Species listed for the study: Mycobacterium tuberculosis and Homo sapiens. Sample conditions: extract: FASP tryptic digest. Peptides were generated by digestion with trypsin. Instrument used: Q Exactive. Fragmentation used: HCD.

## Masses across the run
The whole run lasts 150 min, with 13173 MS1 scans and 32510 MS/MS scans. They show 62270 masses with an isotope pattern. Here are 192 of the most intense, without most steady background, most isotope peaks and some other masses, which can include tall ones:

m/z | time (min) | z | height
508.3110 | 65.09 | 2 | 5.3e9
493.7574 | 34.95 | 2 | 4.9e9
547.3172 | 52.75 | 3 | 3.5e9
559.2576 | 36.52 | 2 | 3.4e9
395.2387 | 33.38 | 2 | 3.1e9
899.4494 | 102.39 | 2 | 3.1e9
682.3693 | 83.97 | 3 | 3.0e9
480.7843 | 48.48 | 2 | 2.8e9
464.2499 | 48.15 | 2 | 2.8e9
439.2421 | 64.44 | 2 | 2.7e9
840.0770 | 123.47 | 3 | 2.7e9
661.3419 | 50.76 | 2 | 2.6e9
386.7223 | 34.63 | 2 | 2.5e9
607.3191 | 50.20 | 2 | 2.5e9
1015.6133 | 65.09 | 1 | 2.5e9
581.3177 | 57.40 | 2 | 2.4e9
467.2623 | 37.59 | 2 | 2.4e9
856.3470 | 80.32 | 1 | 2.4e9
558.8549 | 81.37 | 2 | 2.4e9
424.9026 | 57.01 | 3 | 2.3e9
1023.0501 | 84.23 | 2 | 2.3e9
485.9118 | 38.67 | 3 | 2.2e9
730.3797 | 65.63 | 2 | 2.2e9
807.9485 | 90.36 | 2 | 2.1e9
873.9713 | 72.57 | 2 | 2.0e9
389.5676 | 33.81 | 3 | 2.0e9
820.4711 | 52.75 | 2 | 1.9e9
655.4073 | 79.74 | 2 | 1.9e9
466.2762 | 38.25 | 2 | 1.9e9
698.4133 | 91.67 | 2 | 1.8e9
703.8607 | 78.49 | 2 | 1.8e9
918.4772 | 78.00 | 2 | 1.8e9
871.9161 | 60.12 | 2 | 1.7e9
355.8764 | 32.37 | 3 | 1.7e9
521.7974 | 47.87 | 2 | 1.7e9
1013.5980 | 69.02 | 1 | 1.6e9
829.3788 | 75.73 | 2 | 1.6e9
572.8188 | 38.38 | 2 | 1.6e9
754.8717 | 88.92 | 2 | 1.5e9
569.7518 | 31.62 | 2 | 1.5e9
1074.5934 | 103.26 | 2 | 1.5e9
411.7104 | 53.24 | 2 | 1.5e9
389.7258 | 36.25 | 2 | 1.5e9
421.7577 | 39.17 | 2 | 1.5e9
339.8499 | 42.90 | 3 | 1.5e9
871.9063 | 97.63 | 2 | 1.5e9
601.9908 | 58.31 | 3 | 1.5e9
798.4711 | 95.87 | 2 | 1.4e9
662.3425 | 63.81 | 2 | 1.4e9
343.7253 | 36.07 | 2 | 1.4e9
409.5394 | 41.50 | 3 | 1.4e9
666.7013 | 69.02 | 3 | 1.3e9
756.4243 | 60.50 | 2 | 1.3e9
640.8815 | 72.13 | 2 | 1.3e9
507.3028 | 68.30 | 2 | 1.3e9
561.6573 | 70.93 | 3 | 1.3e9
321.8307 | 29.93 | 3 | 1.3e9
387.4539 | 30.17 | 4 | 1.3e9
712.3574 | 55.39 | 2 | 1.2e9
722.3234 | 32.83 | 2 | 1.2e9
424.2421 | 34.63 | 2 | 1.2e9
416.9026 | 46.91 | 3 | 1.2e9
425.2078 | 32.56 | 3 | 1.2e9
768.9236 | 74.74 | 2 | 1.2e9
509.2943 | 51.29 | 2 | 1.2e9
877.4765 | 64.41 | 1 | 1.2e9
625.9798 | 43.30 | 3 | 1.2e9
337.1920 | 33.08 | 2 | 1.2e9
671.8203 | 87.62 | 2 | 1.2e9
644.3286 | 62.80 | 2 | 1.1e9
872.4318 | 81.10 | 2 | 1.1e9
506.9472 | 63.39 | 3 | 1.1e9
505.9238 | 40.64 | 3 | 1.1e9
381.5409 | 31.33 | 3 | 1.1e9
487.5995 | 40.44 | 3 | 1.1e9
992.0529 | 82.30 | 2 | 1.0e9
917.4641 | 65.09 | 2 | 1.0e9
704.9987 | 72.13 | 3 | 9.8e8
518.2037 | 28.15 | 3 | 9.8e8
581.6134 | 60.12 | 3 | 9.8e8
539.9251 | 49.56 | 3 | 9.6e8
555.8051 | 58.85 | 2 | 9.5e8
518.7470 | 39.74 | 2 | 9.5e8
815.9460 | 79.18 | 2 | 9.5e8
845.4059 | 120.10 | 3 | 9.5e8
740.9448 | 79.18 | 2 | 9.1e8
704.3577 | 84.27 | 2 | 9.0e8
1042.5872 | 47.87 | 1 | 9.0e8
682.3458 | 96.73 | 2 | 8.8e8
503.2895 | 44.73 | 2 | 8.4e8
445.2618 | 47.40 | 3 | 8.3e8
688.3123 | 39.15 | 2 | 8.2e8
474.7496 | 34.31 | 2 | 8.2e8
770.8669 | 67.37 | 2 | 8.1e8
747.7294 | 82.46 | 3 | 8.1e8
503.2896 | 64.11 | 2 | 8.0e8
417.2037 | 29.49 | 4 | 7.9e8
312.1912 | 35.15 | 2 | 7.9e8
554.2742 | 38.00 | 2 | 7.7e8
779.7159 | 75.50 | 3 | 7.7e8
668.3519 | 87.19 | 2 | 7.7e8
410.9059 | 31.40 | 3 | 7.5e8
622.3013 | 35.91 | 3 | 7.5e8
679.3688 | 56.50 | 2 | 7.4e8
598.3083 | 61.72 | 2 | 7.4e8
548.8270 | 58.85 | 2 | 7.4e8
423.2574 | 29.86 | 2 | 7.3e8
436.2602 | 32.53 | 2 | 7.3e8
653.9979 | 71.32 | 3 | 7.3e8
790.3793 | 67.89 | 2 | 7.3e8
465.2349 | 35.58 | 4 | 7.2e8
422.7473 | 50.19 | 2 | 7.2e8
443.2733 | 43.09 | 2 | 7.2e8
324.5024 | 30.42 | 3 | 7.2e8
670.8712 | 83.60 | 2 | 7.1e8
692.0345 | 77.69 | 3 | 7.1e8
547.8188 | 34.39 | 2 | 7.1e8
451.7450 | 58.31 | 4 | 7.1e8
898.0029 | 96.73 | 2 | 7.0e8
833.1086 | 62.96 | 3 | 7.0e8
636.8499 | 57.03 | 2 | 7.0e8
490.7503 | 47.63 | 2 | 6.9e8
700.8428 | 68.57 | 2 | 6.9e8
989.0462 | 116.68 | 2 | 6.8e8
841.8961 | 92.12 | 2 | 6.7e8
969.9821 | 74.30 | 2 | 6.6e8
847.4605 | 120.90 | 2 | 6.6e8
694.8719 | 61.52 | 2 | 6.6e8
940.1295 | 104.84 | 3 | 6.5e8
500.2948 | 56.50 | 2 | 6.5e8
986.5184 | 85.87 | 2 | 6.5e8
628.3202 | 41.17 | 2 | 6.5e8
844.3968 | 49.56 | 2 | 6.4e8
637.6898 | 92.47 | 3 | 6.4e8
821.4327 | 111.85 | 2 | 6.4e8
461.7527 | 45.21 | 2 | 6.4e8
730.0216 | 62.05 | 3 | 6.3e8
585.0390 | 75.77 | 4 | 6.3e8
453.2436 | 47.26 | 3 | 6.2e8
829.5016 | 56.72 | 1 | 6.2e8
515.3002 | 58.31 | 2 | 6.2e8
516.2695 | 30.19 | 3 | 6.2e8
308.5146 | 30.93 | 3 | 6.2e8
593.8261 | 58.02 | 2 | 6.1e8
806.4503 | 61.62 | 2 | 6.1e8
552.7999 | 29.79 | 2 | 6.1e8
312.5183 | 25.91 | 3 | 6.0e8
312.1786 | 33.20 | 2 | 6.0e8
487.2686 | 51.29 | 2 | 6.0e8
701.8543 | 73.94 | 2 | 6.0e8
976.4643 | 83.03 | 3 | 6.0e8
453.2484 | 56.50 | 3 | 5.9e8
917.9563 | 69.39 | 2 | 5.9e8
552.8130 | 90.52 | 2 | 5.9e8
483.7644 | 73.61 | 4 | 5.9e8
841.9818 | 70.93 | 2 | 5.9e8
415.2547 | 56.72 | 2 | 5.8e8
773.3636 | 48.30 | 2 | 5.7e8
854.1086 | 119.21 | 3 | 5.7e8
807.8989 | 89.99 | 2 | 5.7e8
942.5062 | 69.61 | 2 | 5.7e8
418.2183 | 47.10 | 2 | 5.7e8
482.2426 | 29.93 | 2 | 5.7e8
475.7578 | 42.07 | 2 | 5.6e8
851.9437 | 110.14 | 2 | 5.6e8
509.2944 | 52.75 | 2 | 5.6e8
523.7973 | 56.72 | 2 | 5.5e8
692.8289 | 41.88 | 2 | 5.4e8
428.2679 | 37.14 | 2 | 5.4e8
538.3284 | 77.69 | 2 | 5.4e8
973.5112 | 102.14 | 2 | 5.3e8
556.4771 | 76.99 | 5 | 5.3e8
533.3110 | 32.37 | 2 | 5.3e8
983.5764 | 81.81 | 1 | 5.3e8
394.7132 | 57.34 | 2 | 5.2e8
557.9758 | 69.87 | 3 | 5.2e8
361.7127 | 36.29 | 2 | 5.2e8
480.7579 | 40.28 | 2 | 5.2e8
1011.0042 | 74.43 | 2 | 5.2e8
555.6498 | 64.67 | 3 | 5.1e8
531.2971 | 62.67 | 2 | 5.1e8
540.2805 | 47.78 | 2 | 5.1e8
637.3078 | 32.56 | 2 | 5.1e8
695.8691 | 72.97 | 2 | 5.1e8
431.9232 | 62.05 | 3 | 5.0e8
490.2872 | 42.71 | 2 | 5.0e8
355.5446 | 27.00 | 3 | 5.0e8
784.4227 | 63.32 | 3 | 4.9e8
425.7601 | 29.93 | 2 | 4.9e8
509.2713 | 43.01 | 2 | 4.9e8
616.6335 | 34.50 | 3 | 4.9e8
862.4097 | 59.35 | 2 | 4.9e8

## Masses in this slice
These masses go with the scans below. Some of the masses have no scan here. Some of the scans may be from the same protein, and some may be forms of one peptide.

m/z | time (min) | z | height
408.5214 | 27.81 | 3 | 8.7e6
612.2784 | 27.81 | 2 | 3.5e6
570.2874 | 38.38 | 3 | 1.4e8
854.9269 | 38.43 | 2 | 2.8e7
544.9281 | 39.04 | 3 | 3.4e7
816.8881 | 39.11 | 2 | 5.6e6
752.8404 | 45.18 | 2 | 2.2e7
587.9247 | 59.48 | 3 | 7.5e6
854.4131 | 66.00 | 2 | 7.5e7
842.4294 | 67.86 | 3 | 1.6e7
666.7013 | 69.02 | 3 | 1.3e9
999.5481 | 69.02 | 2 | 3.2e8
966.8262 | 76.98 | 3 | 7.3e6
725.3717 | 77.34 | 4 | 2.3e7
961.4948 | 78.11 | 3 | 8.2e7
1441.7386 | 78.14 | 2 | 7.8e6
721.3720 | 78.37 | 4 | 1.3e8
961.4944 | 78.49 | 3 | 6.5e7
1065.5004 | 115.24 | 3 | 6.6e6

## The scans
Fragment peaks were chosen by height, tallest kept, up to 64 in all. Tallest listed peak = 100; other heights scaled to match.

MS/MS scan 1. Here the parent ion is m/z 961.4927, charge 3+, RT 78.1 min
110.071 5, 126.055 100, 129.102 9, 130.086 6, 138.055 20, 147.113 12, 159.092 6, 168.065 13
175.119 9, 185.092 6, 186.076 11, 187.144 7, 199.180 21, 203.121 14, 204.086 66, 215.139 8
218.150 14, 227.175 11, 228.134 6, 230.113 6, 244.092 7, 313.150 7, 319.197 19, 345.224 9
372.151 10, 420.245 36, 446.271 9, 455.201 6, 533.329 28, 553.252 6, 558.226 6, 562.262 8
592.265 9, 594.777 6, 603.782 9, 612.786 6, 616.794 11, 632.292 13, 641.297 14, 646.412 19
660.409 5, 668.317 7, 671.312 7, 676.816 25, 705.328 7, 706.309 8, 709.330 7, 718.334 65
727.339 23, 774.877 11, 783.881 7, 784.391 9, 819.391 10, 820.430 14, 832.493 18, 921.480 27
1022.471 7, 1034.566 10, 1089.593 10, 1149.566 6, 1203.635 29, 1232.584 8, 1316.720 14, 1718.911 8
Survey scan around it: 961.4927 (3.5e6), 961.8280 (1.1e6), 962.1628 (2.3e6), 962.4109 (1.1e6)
Leading candidate: MVSHHNLT[+203.0794]TGATLINEQWLLTTAK (confidence 55%) or MVSHHN[+203.0794]LTTGATLINEQWLLTTAK (confidence 20%) or MVSHHNLTT[+203.0794]GATLINEQWLLTTAK (confidence 10%)
The fragments leave the site open.
Protein: Haptoglobin (HP, P00738) (or a close relative)
Fragment annotation (best match): imm(H) 110.071 | y1-18 129.102 | y1-17 130.086 | y1 147.113 | imm(W) 159.092 | int(TL-28) 187.144 | int(LI-28) 199.180 | a2 203.121 | int(TL) 215.139 | y2 218.150 | int(LI) 227.175 | int(NL) 228.134 | int(TGA) 230.113 | int(NE) 244.092 | y3 319.197 | int(NEQ) 372.151 | y4 420.245 | y5 533.329 | b8-18(2+) 553.252 | int(NEQW) 558.226 | b8(2+) 562.262 | b5 592.265 | b9-18(2+) 603.782 | b9(2+) 612.786 | b10-18(2+) 632.292 | b10(2+) 641.297 | y6 646.412 | b11(2+) 676.816 | b6 706.309 | b12-18(2+) 718.334 | b12(2+) 727.339 | b13-18(2+) 774.877 | b13(2+) 783.881 | b7 819.391 | y7 832.493 | y9 1089.593 | y10 1203.635 | y11 1316.720

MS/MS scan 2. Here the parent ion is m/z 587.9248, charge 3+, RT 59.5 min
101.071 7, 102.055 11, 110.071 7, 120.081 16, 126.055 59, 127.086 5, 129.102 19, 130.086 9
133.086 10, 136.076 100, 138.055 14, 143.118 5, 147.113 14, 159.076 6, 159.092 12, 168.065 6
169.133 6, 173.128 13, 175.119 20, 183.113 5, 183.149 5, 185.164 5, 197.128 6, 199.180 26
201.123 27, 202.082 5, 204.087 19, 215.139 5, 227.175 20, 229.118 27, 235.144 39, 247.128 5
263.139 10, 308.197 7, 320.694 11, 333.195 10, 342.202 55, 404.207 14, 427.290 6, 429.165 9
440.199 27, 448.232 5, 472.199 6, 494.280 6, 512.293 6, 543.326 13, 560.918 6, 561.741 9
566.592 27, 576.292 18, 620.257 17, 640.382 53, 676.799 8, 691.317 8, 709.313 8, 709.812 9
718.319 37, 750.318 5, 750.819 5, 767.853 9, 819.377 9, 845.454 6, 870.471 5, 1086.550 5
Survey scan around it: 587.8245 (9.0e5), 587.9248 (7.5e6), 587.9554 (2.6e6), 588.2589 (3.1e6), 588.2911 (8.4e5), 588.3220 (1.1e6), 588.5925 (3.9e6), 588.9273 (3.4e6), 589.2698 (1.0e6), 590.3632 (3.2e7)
Leading candidate: YVM[+15.9949]LPVADQDQC[+57.0215]IR, carrying a calcium ion in place of two protons (+37.947 Da) at an undetermined site (confidence 75%)
Protein: Haptoglobin (HP, P00738), if the peptide is right
Fragment annotation: imm(Q) 101.071 | imm(Y) 136.076 | y1 175.119 | a2 235.144 | b2 263.139 | y3 448.232 | prec-64(3+) 566.592 | y4 576.292 | y10(2+) 620.257 | y11(2+) 676.799 | y5 691.317 | y12-64(2+) 718.319 | y12(2+) 750.318 | y12(2+) M+1 750.819 | y6 819.377

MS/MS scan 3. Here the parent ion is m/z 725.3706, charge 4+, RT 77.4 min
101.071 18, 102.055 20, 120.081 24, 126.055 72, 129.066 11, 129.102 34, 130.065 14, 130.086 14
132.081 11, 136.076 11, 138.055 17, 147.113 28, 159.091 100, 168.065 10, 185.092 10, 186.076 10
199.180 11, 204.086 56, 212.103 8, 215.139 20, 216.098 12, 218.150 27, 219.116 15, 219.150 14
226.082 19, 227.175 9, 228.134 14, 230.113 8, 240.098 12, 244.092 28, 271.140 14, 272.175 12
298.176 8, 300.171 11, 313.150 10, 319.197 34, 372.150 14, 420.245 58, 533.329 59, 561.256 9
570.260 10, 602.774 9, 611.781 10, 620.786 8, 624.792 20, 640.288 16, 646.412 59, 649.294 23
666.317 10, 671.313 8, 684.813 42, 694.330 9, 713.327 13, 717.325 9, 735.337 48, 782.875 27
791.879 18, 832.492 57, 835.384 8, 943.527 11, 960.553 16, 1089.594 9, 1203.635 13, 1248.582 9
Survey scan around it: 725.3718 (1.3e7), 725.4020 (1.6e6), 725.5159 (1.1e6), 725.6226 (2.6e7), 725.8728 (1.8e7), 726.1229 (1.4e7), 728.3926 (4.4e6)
Leading candidate: M[+15.9949]VSHHN[+203.0794]LTTGATLINEQWLLTTAK (confidence 40%) or M[+15.9949]VSHHNLT[+203.0794]TGATLINEQWLLTTAK (confidence 35%) or M[+15.9949]VS[+203.0794]HHNLTTGATLINEQWLLTTAK (confidence 10%) or M[+15.9949]VSHHNLTT[+203.0794]GATLINEQWLLTTAK (confidence 5%)
The fragments leave the site open.
Protein: Haptoglobin (HP, P00738) (or a close relative)
Fragment annotation (best match): imm(Q) 101.071 | imm(E) 102.055 | int(GA) 129.066 | y1-18 129.102 | y1-17 130.086 | y1 147.113 | imm(W) 159.091 | int(LI-28) 199.180 | int(TGA-18) 212.103 | int(LT) 215.139 | int(NE-28) 216.098 | y2 218.150 | a2 219.116 | int(NE-18) 226.082 | int(LI) 227.175 | int(IN) 228.134 | int(TGA) 230.113 | int(NE) 244.092 | int(WL-28) 272.175 | int(WL) 300.171 | y3 319.197 | int(NEQ) 372.150 | y4 420.245 | y5 533.329 | b8-18(2+) 561.256 | b8(2+) 570.260 | b9-18(2+) 611.781 | b9(2+) 620.786 | b10-18(2+) 640.288 | y6 646.412 | b10(2+) 649.294 | b11(2+) 684.813 | b12(2+) 735.337 | b13-18(2+) 782.875 | b13(2+) 791.879 | y7 832.492 | y8-17 943.527 | y8 960.553 | y9 1089.594 | y10 1203.635

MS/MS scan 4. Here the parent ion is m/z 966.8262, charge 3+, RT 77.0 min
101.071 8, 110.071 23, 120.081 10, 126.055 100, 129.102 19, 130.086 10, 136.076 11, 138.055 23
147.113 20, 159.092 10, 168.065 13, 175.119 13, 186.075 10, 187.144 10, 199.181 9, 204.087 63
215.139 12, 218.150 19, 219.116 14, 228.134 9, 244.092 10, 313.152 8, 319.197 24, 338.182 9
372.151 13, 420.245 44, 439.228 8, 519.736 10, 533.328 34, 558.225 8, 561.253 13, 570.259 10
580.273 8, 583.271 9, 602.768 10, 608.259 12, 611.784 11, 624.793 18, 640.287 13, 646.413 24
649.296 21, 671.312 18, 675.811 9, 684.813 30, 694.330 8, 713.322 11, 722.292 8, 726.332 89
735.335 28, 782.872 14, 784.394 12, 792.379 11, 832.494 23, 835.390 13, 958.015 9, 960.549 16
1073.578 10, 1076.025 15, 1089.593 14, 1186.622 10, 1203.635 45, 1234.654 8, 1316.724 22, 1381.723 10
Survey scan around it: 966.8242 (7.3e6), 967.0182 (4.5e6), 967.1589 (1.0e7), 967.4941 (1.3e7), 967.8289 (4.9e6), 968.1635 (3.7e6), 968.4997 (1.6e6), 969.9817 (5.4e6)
Leading candidate: M[+15.9949]VSHHNLT[+203.0794]TGATLINEQWLLTTAK (confidence 40%) or M[+15.9949]VSHHN[+203.0794]LTTGATLINEQWLLTTAK (confidence 35%) or M[+15.9949]VSHHNLTT[+203.0794]GATLINEQWLLTTAK (confidence 5%)
The fragments leave the site open.
Protein: Haptoglobin (HP, P00738) (or a close relative)
Fragment annotation (best match): imm(Q) 101.071 | imm(H) 110.071 | y1-18 129.102 | y1-17 130.086 | y1 147.113 | imm(W) 159.092 | int(TL-28) 187.144 | int(TL) 215.139 | y2 218.150 | a2 219.116 | int(NL) 228.134 | int(NE) 244.092 | y3 319.197 | int(NEQ) 372.151 | y4 420.245 | y5 533.328 | b8-18(2+) 561.253 | b8(2+) 570.259 | b5 608.259 | b9-18(2+) 611.784 | b10-18(2+) 640.287 | y6 646.413 | b10(2+) 649.296 | b11-18(2+) 675.811 | b11(2+) 684.813 | b12-18(2+) 726.332 | b12(2+) 735.335 | b13-18(2+) 782.872 | y7 832.494 | b7 835.390 | y8 960.549 | y9 1089.593 | y10 1203.635 | y11 1316.724

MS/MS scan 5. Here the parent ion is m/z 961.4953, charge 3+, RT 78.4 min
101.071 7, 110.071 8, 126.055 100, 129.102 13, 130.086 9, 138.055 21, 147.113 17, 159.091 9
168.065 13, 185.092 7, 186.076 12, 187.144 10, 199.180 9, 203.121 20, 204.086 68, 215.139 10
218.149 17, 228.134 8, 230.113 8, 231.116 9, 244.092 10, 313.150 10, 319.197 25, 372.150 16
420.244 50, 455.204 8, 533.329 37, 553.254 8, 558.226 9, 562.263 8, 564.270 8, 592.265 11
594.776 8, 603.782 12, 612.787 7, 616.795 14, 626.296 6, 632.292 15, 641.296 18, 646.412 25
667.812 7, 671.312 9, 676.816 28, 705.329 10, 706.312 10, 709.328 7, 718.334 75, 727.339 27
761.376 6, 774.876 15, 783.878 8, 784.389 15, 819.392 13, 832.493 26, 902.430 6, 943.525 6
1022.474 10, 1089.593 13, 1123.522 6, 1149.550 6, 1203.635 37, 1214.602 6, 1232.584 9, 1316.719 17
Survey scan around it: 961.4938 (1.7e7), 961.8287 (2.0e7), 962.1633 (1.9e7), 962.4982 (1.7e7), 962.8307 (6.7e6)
Leading candidate: MVSHHNLT[+203.0794]TGATLINEQWLLTTAK (confidence 60%) or MVSHHN[+203.0794]LTTGATLINEQWLLTTAK (confidence 15%) or MVSHHNLTT[+203.0794]GATLINEQWLLTTAK (confidence 10%)
The fragments leave the site open.
Protein: Haptoglobin (HP, P00738) (or a close relative)
Fragment annotation (best match): imm(Q) 101.071 | imm(H) 110.071 | y1-18 129.102 | y1-17 130.086 | y1 147.113 | imm(W) 159.091 | int(TL-28) 187.144 | a2 203.121 | int(TL) 215.139 | y2 218.149 | int(NL) 228.134 | int(TGA) 230.113 | b2 231.116 | int(NE) 244.092 | y3 319.197 | int(NEQ) 372.150 | y4 420.244 | b4 455.204 | y5 533.329 | b8-18(2+) 553.254 | int(NEQW) 558.226 | b8(2+) 562.263 | a5 564.270 | b5 592.265 | b9-18(2+) 603.782 | b9(2+) 612.787 | b10-18(2+) 632.292 | b10(2+) 641.296 | y6 646.412 | b11-18(2+) 667.812 | b11(2+) 676.816 | b6 706.312 | b12-18(2+) 718.334 | b12(2+) 727.339 | b13-18(2+) 774.876 | b13(2+) 783.878 | b7 819.392 | y7 832.493 | y8-17 943.525 | y9 1089.593 | b8 1123.522 | y10 1203.635 | y11 1316.719

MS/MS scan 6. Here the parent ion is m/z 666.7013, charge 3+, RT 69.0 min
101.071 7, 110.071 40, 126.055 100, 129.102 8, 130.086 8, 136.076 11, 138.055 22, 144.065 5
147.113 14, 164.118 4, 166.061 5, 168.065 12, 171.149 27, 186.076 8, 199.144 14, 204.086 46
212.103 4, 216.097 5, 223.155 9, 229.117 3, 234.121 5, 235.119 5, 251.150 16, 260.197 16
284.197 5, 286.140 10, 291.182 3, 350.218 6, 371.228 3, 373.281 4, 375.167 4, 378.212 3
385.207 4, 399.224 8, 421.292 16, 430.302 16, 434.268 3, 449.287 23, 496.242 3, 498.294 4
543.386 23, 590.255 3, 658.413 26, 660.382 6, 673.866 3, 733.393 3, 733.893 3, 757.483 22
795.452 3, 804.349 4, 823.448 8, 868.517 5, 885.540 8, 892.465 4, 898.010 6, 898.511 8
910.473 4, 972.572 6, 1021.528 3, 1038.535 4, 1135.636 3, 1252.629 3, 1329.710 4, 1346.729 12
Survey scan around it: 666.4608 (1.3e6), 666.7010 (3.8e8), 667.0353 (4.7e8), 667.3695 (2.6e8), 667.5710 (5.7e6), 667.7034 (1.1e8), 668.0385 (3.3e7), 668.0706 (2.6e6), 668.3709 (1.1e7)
Leading candidate: VVLHPN[+203.0794]YSQVDIGLIK (confidence 45%) or VVLHPNYS[+203.0794]QVDIGLIK (confidence 20%)
The fragments leave the site open.
Protein: Haptoglobin (HP, P00738), if the peptide is right
Fragment annotation (best match): imm(Q) 101.071 | imm(H) 110.071 | y1-18 129.102 | y1-17 130.086 | imm(Y) 136.076 | y1 147.113 | a2 171.149 | b2 199.144 | y2 260.197 | int(IGL) 284.197 | int(DIG) 286.140 | int(VLH) 350.218 | y3 373.281 | int(VDIG) 385.207 | int(DIGL) 399.224 | a4 421.292 | y4 430.302 | y8-18(2+) 434.268 | b4 449.287 | y5 543.386 | y6 658.413 | y7 757.483 | y8-17 868.517 | y8 885.540 | y9 972.572 | y10 1135.636

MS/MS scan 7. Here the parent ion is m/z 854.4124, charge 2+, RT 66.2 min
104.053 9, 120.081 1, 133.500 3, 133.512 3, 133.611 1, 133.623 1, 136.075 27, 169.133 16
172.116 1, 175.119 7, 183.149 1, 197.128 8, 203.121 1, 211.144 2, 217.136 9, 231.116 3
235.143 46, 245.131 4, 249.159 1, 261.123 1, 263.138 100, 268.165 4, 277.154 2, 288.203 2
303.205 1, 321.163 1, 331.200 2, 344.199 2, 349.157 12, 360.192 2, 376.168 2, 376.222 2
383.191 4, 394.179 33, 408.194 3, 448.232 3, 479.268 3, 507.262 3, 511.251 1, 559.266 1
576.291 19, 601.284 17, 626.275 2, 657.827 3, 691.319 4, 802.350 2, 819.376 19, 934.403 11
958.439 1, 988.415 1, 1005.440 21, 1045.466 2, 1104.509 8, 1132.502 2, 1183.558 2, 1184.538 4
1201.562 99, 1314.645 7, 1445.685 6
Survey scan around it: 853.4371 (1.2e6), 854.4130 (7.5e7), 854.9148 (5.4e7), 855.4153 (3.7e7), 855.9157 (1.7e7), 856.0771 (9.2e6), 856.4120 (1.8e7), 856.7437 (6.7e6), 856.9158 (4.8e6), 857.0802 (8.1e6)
Leading candidate: YVMLPVADQDQC[+57.0215]IR (confidence 99%)
Protein: Haptoglobin (HP, P00738)
Fragment annotation: imm(M) 104.053 | imm(Y) 136.075 | int(PV-28) 169.133 | y1 175.119 | int(LP-28) 183.149 | int(PV) 197.128 | int(VM-28) 203.121 | int(LP) 211.144 | int(VM) 231.116 | a2 235.143 | b2-18 245.131 | b2 263.138 | int(PVA) 268.165 | y2 288.203 | int(VML) 344.199 | b3-18 376.168 | int(PVAD) 383.191 | b3 394.179 | y3 448.232 | a4 479.268 | b4 507.262 | int(PVADQ) 511.251 | y4-17 559.266 | y4 576.291 | y10(2+) 601.284 | int(PVADQD) 626.275 | y11(2+) 657.827 | y5 691.319 | y6-17 802.350 | y6 819.376 | y7 934.403 | y8-17 988.415 | y8 1005.440 | y9 1104.509 | y10-18 1183.558 | y10-17 1184.538 | y10 1201.562 | y11 1314.645 | y12 1445.685

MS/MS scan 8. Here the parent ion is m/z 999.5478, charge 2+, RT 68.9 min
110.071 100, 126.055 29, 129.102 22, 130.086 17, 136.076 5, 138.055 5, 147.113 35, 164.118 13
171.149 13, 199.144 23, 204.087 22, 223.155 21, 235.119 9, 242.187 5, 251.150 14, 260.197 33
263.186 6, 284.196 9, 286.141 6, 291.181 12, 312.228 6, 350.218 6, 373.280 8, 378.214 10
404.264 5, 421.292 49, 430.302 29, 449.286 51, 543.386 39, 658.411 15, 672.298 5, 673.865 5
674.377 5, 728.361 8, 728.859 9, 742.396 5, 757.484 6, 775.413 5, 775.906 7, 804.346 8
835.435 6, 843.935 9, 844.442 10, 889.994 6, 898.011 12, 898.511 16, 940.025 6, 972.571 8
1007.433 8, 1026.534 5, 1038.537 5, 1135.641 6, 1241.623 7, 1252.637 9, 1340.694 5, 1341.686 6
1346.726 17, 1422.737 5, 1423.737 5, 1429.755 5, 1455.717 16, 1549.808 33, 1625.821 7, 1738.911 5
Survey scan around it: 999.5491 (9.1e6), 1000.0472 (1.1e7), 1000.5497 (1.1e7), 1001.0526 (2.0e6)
Leading candidate: VVLHPN[+203.0794]YSQVDIGLIK (confidence 90%)
Protein: Haptoglobin (HP, P00738)
Fragment annotation: imm(H) 110.071 | y1-18 129.102 | y1-17 130.086 | imm(Y) 136.076 | y1 147.113 | a2 171.149 | b2 199.144 | int(LH-28) 223.155 | int(HP) 235.119 | y2-18 242.187 | int(LH) 251.150 | y2 260.197 | int(IGL) 284.196 | int(DIG) 286.141 | b3 312.228 | int(VLH) 350.218 | y3 373.280 | a4 421.292 | y4 430.302 | b4 449.286 | y5 543.386 | y6 658.411 | b11(2+) 728.361 | b11(2+) M+1 728.859 | y7 757.484 | y12(2+) 775.413 | b12-18(2+) 775.906 | y13-17(2+) 835.435 | y13(2+) 843.935 | y13(2+) M+1 844.442 | y9 972.571 | b7 1026.534 | y10 1135.641 | b9 1241.623 | b10 1340.694 | b11 1455.717 | y12 1549.808 | b13 1625.821 | b14 1738.911

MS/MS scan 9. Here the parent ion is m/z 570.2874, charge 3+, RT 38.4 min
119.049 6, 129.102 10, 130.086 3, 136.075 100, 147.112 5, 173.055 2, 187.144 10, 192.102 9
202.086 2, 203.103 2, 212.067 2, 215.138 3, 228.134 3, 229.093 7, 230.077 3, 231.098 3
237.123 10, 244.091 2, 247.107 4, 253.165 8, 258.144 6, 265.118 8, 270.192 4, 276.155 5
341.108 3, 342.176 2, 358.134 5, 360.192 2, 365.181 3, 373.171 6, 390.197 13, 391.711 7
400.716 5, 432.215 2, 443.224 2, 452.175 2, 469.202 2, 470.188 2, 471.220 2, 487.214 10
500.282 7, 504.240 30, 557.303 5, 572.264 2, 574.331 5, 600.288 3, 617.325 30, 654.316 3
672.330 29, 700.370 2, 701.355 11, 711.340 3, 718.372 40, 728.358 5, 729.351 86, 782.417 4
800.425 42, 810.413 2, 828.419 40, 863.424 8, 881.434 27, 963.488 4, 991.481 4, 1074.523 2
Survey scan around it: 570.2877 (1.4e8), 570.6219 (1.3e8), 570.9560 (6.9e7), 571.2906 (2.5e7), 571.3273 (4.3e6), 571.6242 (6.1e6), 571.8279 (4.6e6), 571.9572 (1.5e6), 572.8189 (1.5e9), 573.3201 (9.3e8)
Leading candidate: LRTEGDGVYTLNNEK (confidence 99%)
Protein: Haptoglobin (HP, P00738)
Fragment annotation: y1-18 129.102 | y1-17 130.086 | imm(Y) 136.075 | y1 147.112 | int(GD) 173.055 | int(TL-28) 187.144 | int(TE-28) 203.103 | int(TL) 215.138 | int(LN) 228.134 | int(NN) 229.093 | int(GDG) 230.077 | int(TE) 231.098 | int(YT-28) 237.123 | int(NE) 244.091 | int(YT-18) 247.107 | b2-17 253.165 | y2-18 258.144 | int(YT) 265.118 | b2 270.192 | y2 276.155 | int(LNN) 342.176 | int(NNE) 358.134 | b7(2+) 365.181 | y3-17 373.171 | y3 390.197 | y7-18(2+) 432.215 | int(TLNN) 443.224 | int(LNNE) 471.220 | y4-17 487.214 | b4 500.282 | y4 504.240 | b5 557.303 | y5 617.325 | b6-18 654.316 | b6 672.330 | a7 701.355 | b7-18 711.340 | y6 718.372 | b7 729.351 | a8 800.425 | b8-18 810.413 | b8 828.419 | y7-18 863.424 | y7 881.434 | a9 963.488 | b9 991.481 | b10-18 1074.523

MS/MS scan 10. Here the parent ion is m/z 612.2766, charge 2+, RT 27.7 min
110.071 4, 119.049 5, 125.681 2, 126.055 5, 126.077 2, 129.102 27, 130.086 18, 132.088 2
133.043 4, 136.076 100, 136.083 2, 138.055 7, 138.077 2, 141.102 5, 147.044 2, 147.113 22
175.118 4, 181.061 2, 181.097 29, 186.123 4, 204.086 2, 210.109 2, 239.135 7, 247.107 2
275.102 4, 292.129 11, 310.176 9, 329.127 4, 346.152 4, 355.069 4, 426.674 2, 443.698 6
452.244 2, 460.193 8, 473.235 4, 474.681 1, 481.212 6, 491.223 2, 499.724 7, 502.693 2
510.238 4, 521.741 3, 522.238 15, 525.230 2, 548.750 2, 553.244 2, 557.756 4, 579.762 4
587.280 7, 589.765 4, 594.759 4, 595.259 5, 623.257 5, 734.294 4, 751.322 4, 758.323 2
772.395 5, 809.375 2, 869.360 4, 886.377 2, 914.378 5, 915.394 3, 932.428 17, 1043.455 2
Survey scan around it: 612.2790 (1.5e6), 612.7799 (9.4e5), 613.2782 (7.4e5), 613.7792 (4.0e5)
Leading candidate: YQC[+57.0215]K[+57.0215]NYYK (confidence 90%)
Protein: Haptoglobin (HP, P00738)
Fragment annotation: y1-18 129.102 | y1-17 130.086 | imm(C(cam)) 133.043 | imm(Y) 136.076 | y1 147.113 | b2-17 275.102 | b2 292.129 | y2 310.176 | int(C[+57.0215]K[+57.0215]) 346.152 | int(C[+57.0215]K[+57.0215]N) 460.193 | y3 473.235 | y7-17(2+) 522.238 | y4 587.280 | int(C[+57.0215]K[+57.0215]NY) 623.257 | b5-17 734.294 | b5 751.322 | y5 772.395 | b6 914.378 | y6-17 915.394 | y6 932.428 | y7-17 1043.455

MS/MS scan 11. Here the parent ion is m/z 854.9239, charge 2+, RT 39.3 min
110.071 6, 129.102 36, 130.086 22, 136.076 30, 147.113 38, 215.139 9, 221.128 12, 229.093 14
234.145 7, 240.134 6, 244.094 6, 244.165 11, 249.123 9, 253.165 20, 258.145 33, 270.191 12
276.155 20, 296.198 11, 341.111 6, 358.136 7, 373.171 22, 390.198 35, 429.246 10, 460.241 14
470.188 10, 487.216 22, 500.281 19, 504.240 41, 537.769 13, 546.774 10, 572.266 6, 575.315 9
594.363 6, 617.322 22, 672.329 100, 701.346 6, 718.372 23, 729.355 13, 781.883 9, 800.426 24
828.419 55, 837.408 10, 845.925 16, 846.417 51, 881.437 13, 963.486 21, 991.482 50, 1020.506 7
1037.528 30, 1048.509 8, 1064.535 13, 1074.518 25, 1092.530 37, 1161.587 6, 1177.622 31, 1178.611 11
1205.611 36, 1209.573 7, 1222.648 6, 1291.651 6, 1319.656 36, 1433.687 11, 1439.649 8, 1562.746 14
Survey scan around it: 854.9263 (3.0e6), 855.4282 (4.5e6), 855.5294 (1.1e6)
Same neutral mass as scan 9, in a different charge state. The peaks in common include scan 9's b9, y1, y2, y3, y4, y5, y6 and y7.
Leading candidate: LRTEGDGVYTLNNEK (confidence 99%)
Protein: Haptoglobin (HP, P00738)
Fragment annotation: y1-18 129.102 | y1-17 130.086 | imm(Y) 136.076 | y1 147.113 | int(TL) 215.139 | int(NN) 229.093 | int(NE) 244.094 | b2-17 253.165 | y2-18 258.145 | b2 270.191 | y2 276.155 | int(NNE) 358.136 | y3-17 373.171 | y3 390.198 | y4-17 487.216 | b4 500.281 | y4 504.240 | b10(2+) 546.774 | y5 617.322 | b6 672.329 | y6-17 701.346 | y6 718.372 | b7 729.355 | a8 800.426 | b8 828.419 | prec-18(2+) 845.925 | prec-17(2+) 846.417 | y7 881.437 | y8-17 963.486 | b9 991.482 | y9-17 1020.506 | y9 1037.528 | a10 1064.535 | b10-18 1074.518 | b10 1092.530 | a11 1177.622 | b11 1205.611 | y11 1209.573 | b12 1319.656 | b13 1433.687 | y13 1439.649 | b14 1562.746

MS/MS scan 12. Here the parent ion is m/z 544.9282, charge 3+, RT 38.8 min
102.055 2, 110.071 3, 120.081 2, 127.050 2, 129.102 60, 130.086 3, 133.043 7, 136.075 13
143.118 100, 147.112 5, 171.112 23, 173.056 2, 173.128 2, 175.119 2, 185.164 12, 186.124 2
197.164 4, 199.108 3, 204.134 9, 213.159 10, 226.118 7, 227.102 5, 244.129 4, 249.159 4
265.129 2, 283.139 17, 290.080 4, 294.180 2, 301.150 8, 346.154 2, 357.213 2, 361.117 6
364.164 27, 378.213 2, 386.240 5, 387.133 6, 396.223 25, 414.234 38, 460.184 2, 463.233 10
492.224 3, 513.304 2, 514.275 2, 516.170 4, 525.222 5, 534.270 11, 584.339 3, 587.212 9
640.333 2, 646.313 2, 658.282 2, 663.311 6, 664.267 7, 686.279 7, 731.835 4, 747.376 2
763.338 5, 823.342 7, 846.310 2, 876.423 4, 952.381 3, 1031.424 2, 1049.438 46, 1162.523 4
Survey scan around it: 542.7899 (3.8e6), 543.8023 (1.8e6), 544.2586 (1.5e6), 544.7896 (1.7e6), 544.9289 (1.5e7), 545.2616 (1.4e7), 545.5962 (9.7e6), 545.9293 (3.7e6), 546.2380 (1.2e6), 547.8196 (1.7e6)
Leading candidate: AVGDKLPEC[+57.0215]EAVC[+57.0215]GK (confidence 99%)
Protein: Haptoglobin (HP, P00738) (or a close relative)
Fragment annotation: imm(E) 102.055 | y1-18 129.102 | y1-17 130.086 | imm(C(cam)) 133.043 | a2 143.118 | y1 147.112 | b2 171.112 | int(GD) 173.056 | y2-18 186.124 | int(PE-28) 199.108 | y2 204.134 | int(PE) 227.102 | int(DK) 244.129 | int(EC[+57.0215]) 290.080 | int(GDK) 301.150 | y3-18 346.154 | int(DKL) 357.213 | int(C[+57.0215]EA) 361.117 | y3 364.164 | int(PEC[+57.0215]) 387.133 | int(GDKL) 414.234 | int(C[+57.0215]EAV) 460.184 | y4 463.233 | y9(2+) 525.222 | y5 534.270 | b6 584.339 | int(PEC[+57.0215]EA) 587.212 | y6 663.311 | int(PEC[+57.0215]EAV) 686.279 | y13(2+) 731.835 | y7 823.342 | y8 952.381 | y9-18 1031.424 | y9 1049.438 | y10 1162.523

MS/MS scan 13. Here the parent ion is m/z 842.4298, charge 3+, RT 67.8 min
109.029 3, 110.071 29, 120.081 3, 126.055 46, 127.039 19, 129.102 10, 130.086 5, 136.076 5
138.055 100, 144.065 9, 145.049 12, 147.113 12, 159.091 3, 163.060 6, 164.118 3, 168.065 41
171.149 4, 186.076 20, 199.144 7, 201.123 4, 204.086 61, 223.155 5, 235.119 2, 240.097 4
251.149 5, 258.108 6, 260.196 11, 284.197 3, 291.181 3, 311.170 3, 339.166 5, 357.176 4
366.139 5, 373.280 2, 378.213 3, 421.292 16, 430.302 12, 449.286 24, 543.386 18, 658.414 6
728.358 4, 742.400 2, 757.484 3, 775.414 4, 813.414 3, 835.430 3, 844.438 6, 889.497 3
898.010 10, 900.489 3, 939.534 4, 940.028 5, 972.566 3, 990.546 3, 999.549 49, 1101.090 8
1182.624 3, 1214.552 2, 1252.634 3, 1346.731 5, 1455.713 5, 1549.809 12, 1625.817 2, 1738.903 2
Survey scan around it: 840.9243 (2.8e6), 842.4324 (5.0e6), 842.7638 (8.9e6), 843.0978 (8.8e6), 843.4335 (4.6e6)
Leading candidate: VVLHPN[+730.2644]YSQVDIGLIK (confidence 90%)
Protein: Haptoglobin (HP, P00738)
Fragment annotation: imm(H) 110.071 | y1-18 129.102 | y1-17 130.086 | imm(Y) 136.076 | HexNAc fragment oxonium 138.055 | HexNAc fragment oxonium 144.065 | y1 147.113 | HexNAc-2H2O oxonium 168.065 | a2 171.149 | HexNAc-H2O oxonium 186.076 | b2 199.144 | HexNAc oxonium 204.086 | int(LH-28) 223.155 | int(HP) 235.119 | int(LH) 251.149 | y2 260.196 | int(IGL) 284.197 | HexHexNAc oxonium 366.139 | y3 373.280 | a4 421.292 | y4 430.302 | b4 449.286 | y5 543.386 | y6 658.414 | y13(2+) 742.400 | y7 757.484 | Y0(2+) 898.010 | y9 972.566 | Y1(2+) 999.549 | Y2(2+) 1101.090 | b11 1252.634 | y12 1346.731

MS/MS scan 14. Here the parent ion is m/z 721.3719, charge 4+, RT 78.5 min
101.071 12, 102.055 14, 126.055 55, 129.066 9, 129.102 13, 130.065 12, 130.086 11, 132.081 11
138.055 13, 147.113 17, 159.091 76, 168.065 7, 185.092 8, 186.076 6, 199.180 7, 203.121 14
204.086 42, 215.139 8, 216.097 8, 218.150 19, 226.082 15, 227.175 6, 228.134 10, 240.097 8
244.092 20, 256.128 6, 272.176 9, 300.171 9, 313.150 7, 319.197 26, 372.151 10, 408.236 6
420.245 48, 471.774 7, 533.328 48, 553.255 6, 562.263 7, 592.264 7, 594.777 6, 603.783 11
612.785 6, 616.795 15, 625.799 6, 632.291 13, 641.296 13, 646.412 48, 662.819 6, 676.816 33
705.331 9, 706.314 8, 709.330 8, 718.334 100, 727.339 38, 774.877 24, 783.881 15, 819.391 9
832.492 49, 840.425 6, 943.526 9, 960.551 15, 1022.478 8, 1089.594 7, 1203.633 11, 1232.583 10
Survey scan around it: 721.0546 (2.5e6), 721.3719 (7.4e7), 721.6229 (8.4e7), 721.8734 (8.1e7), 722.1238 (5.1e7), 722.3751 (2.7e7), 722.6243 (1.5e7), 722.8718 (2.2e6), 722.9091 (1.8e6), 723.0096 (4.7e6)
Leading candidate: MVSHHNLT[+203.0794]TGATLINEQWLLTTAK (confidence 40%) or MVSHHN[+203.0794]LTTGATLINEQWLLTTAK (confidence 35%) or MVSHHNLTT[+203.0794]GATLINEQWLLTTAK (confidence 10%)
The fragments leave the site open.
Protein: Haptoglobin (HP, P00738) (or a close relative)
Fragment annotation (best match): imm(Q) 101.071 | imm(E) 102.055 | int(GA) 129.066 | y1-18 129.102 | y1-17 130.086 | y1 147.113 | imm(W) 159.091 | int(LI-28) 199.180 | a2 203.121 | int(TL) 215.139 | int(NE-28) 216.097 | y2 218.150 | int(NE-18) 226.082 | int(LI) 227.175 | int(NL) 228.134 | int(NE) 244.092 | int(WL-28) 272.176 | int(WL) 300.171 | y3 319.197 | int(NEQ) 372.151 | y7-17(2+) 408.236 | y4 420.245 | y8-18(2+) 471.774 | y5 533.328 | b8-18(2+) 553.255 | b8(2+) 562.263 | b5 592.264 | b9-18(2+) 603.783 | b9(2+) 612.785 | b10-18(2+) 632.291 | b10(2+) 641.296 | y6 646.412 | b11(2+) 676.816 | b6 706.314 | b12-18(2+) 718.334 | b12(2+) 727.339 | b13-18(2+) 774.877 | b13(2+) 783.881 | b7 819.391 | y7 832.492 | b14(2+) 840.425 | y8-17 943.526 | y8 960.551 | y9 1089.594 | y10 1203.633

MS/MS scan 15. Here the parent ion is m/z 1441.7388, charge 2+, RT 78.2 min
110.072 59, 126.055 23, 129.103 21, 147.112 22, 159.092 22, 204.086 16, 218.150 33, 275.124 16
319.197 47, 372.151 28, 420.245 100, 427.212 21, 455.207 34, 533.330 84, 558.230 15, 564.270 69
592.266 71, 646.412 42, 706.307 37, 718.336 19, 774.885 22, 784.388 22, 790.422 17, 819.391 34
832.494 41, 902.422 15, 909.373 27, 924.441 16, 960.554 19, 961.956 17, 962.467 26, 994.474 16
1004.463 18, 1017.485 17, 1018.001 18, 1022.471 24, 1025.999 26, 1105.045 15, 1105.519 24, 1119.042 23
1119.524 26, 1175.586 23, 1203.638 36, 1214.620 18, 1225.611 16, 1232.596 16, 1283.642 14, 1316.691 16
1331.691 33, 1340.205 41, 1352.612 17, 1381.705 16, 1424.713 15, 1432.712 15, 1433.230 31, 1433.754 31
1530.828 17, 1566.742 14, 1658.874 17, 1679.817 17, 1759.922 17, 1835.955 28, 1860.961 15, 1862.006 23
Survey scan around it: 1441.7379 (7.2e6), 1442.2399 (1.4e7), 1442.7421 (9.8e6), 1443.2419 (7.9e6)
Leading candidate: MVSHHNLTT[+203.0794]GATLINEQWLLTTAK (confidence 25%) or MVSHHN[+203.0794]LTTGATLINEQWLLTTAK (confidence 20%) or MVSHHNLT[+203.0794]TGATLINEQWLLTTAK (confidence 20%) or MVSHHNLTTGAT[+203.0794]LINEQWLLTTAK (confidence 15%)
The fragments leave the site open.
Protein: Haptoglobin (HP, P00738) (or a close relative), if the peptide is right
Fragment annotation (best match): imm(H) 110.072 | y1-18 129.103 | y1 147.112 | imm(W) 159.092 | y2 218.150 | int(HH) 275.124 | y3 319.197 | int(NEQ) 372.151 | y4 420.245 | a4 427.212 | b4 455.207 | y5 533.330 | int(NEQW) 558.230 | a5 564.270 | b5 592.266 | y6 646.412 | b6 706.307 | b12-18(2+) 718.336 | b13-18(2+) 774.885 | b7 819.391 | y7 832.494 | b8-18 902.422 | y8 960.554 | b16(2+) 961.956 | b17-17(2+) 1017.485 | b17(2+) 1025.999 | b18(2+) 1119.042 | b19(2+) 1175.586 | y10 1203.638 | y20(2+) 1214.620 | b11 1352.612 | prec-18(2+) 1432.712 | prec-17(2+) 1433.230 | y13 1530.828 | b13 1566.742 | b14 1679.817

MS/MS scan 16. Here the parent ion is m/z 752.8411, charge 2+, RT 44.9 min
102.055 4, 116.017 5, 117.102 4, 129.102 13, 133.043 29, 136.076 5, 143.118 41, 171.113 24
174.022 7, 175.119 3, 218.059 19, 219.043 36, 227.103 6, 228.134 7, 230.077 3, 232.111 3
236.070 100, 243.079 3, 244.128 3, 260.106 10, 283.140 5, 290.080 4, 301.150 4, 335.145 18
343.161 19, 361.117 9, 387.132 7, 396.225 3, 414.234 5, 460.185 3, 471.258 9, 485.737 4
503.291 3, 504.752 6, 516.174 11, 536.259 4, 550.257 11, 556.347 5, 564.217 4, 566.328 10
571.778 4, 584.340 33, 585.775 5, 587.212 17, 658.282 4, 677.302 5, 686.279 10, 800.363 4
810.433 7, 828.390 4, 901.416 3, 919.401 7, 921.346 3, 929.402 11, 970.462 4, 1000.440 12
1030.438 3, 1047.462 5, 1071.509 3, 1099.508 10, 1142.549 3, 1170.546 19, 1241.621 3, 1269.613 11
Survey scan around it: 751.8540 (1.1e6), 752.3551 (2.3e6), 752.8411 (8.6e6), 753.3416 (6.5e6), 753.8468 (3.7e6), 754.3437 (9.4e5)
Compared with scan 12, this peptide measures about 128.10 Da lighter. Shared peaks include scan 12's b2 and b6. Moved by the same mass: scan 12's y3 to 236.070 (y2 here), y9 to 921.346 (y8 here).
Leading candidate: AVGDKLPEC[+57.0215]EAVC[+57.0215]G (confidence 99%)
Protein: Haptoglobin (HP, P00738) (or a close relative)
Fragment annotation: imm(E) 102.055 | imm(C(cam)) 133.043 | a2 143.118 | b2 171.113 | y2-18 218.059 | int(PE) 227.103 | b3 228.134 | int(VC[+57.0215]-28) 232.111 | y2 236.070 | int(DK) 244.128 | int(VC[+57.0215]) 260.106 | int(EC[+57.0215]) 290.080 | int(GDK) 301.150 | b4 343.161 | int(C[+57.0215]EA) 361.117 | int(PEC[+57.0215]) 387.132 | int(GDKL) 414.234 | int(C[+57.0215]EAV) 460.185 | b5 471.258 | b9(2+) 485.737 | int(PEC[+57.0215]E) 516.174 | b10(2+) 550.257 | a6 556.347 | b6-18 566.328 | b6 584.340 | b11(2+) 585.775 | int(PEC[+57.0215]EA) 587.212 | int(PEC[+57.0215]EAV) 686.279 | b8 810.433 | y8 921.346 | b9 970.462 | a10 1071.509 | b10 1099.508 | a11 1142.549 | b11 1170.546 | a12 1241.621 | b12 1269.613

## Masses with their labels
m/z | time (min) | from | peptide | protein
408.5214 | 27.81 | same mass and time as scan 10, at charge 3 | YQC[+57.0215]K[+57.0215]NYYK | HP
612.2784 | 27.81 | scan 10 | YQC[+57.0215]K[+57.0215]NYYK | HP
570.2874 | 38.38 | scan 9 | LRTEGDGVYTLNNEK | HP
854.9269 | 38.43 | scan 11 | LRTEGDGVYTLNNEK | HP
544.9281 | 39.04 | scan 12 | AVGDKLPEC[+57.0215]EAVC[+57.0215]GK | HP (or a close relative)
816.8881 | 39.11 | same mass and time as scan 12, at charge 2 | AVGDKLPEC[+57.0215]EAVC[+57.0215]GK | HP (or a close relative)
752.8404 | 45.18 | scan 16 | AVGDKLPEC[+57.0215]EAVC[+57.0215]G | HP (or a close relative)
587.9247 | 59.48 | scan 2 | YVM[+15.9949]LPVADQDQC[+57.0215]IR, carrying a calcium ion in place of two protons (+37.947 Da) at an undetermined site (uncertain) | HP, if the peptide is right
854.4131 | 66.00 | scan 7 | YVMLPVADQDQC[+57.0215]IR | HP
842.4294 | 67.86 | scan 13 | VVLHPN[+730.2644]YSQVDIGLIK | HP
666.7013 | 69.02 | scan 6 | VVLHPN[+203.0794]YSQVDIGLIK (only a guess) | HP, if the peptide is right
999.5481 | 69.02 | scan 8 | VVLHPN[+203.0794]YSQVDIGLIK | HP
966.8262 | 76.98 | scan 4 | M[+15.9949]VSHHNLT[+203.0794]TGATLINEQWLLTTAK (site uncertain) | HP (or a close relative)
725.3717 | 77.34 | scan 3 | M[+15.9949]VSHHN[+203.0794]LTTGATLINEQWLLTTAK (site uncertain) | HP (or a close relative)
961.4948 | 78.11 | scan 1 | MVSHHNLT[+203.0794]TGATLINEQWLLTTAK (site uncertain) | HP (or a close relative)
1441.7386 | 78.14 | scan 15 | MVSHHNLTT[+203.0794]GATLINEQWLLTTAK (only a guess) | HP (or a close relative), if the peptide is right
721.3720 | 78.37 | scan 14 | MVSHHNLT[+203.0794]TGATLINEQWLLTTAK (site uncertain) | HP (or a close relative)
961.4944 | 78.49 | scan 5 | MVSHHNLT[+203.0794]TGATLINEQWLLTTAK (site uncertain) | HP (or a close relative)
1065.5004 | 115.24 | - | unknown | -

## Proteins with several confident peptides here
- Scans 1, 3, 4, 5, 7, 8, 9, 10, 11, 12, 13, 14 and 16: 7 peptides of Haptoglobin (HP, P00738). These scans cover residues 50-57, 117-131, 137-151, 179-202, 236-251 and 298-311 of its 406 residues. 3 of the peptides could also come from a close relative. Scans 2, 6 and 15 may belong here too.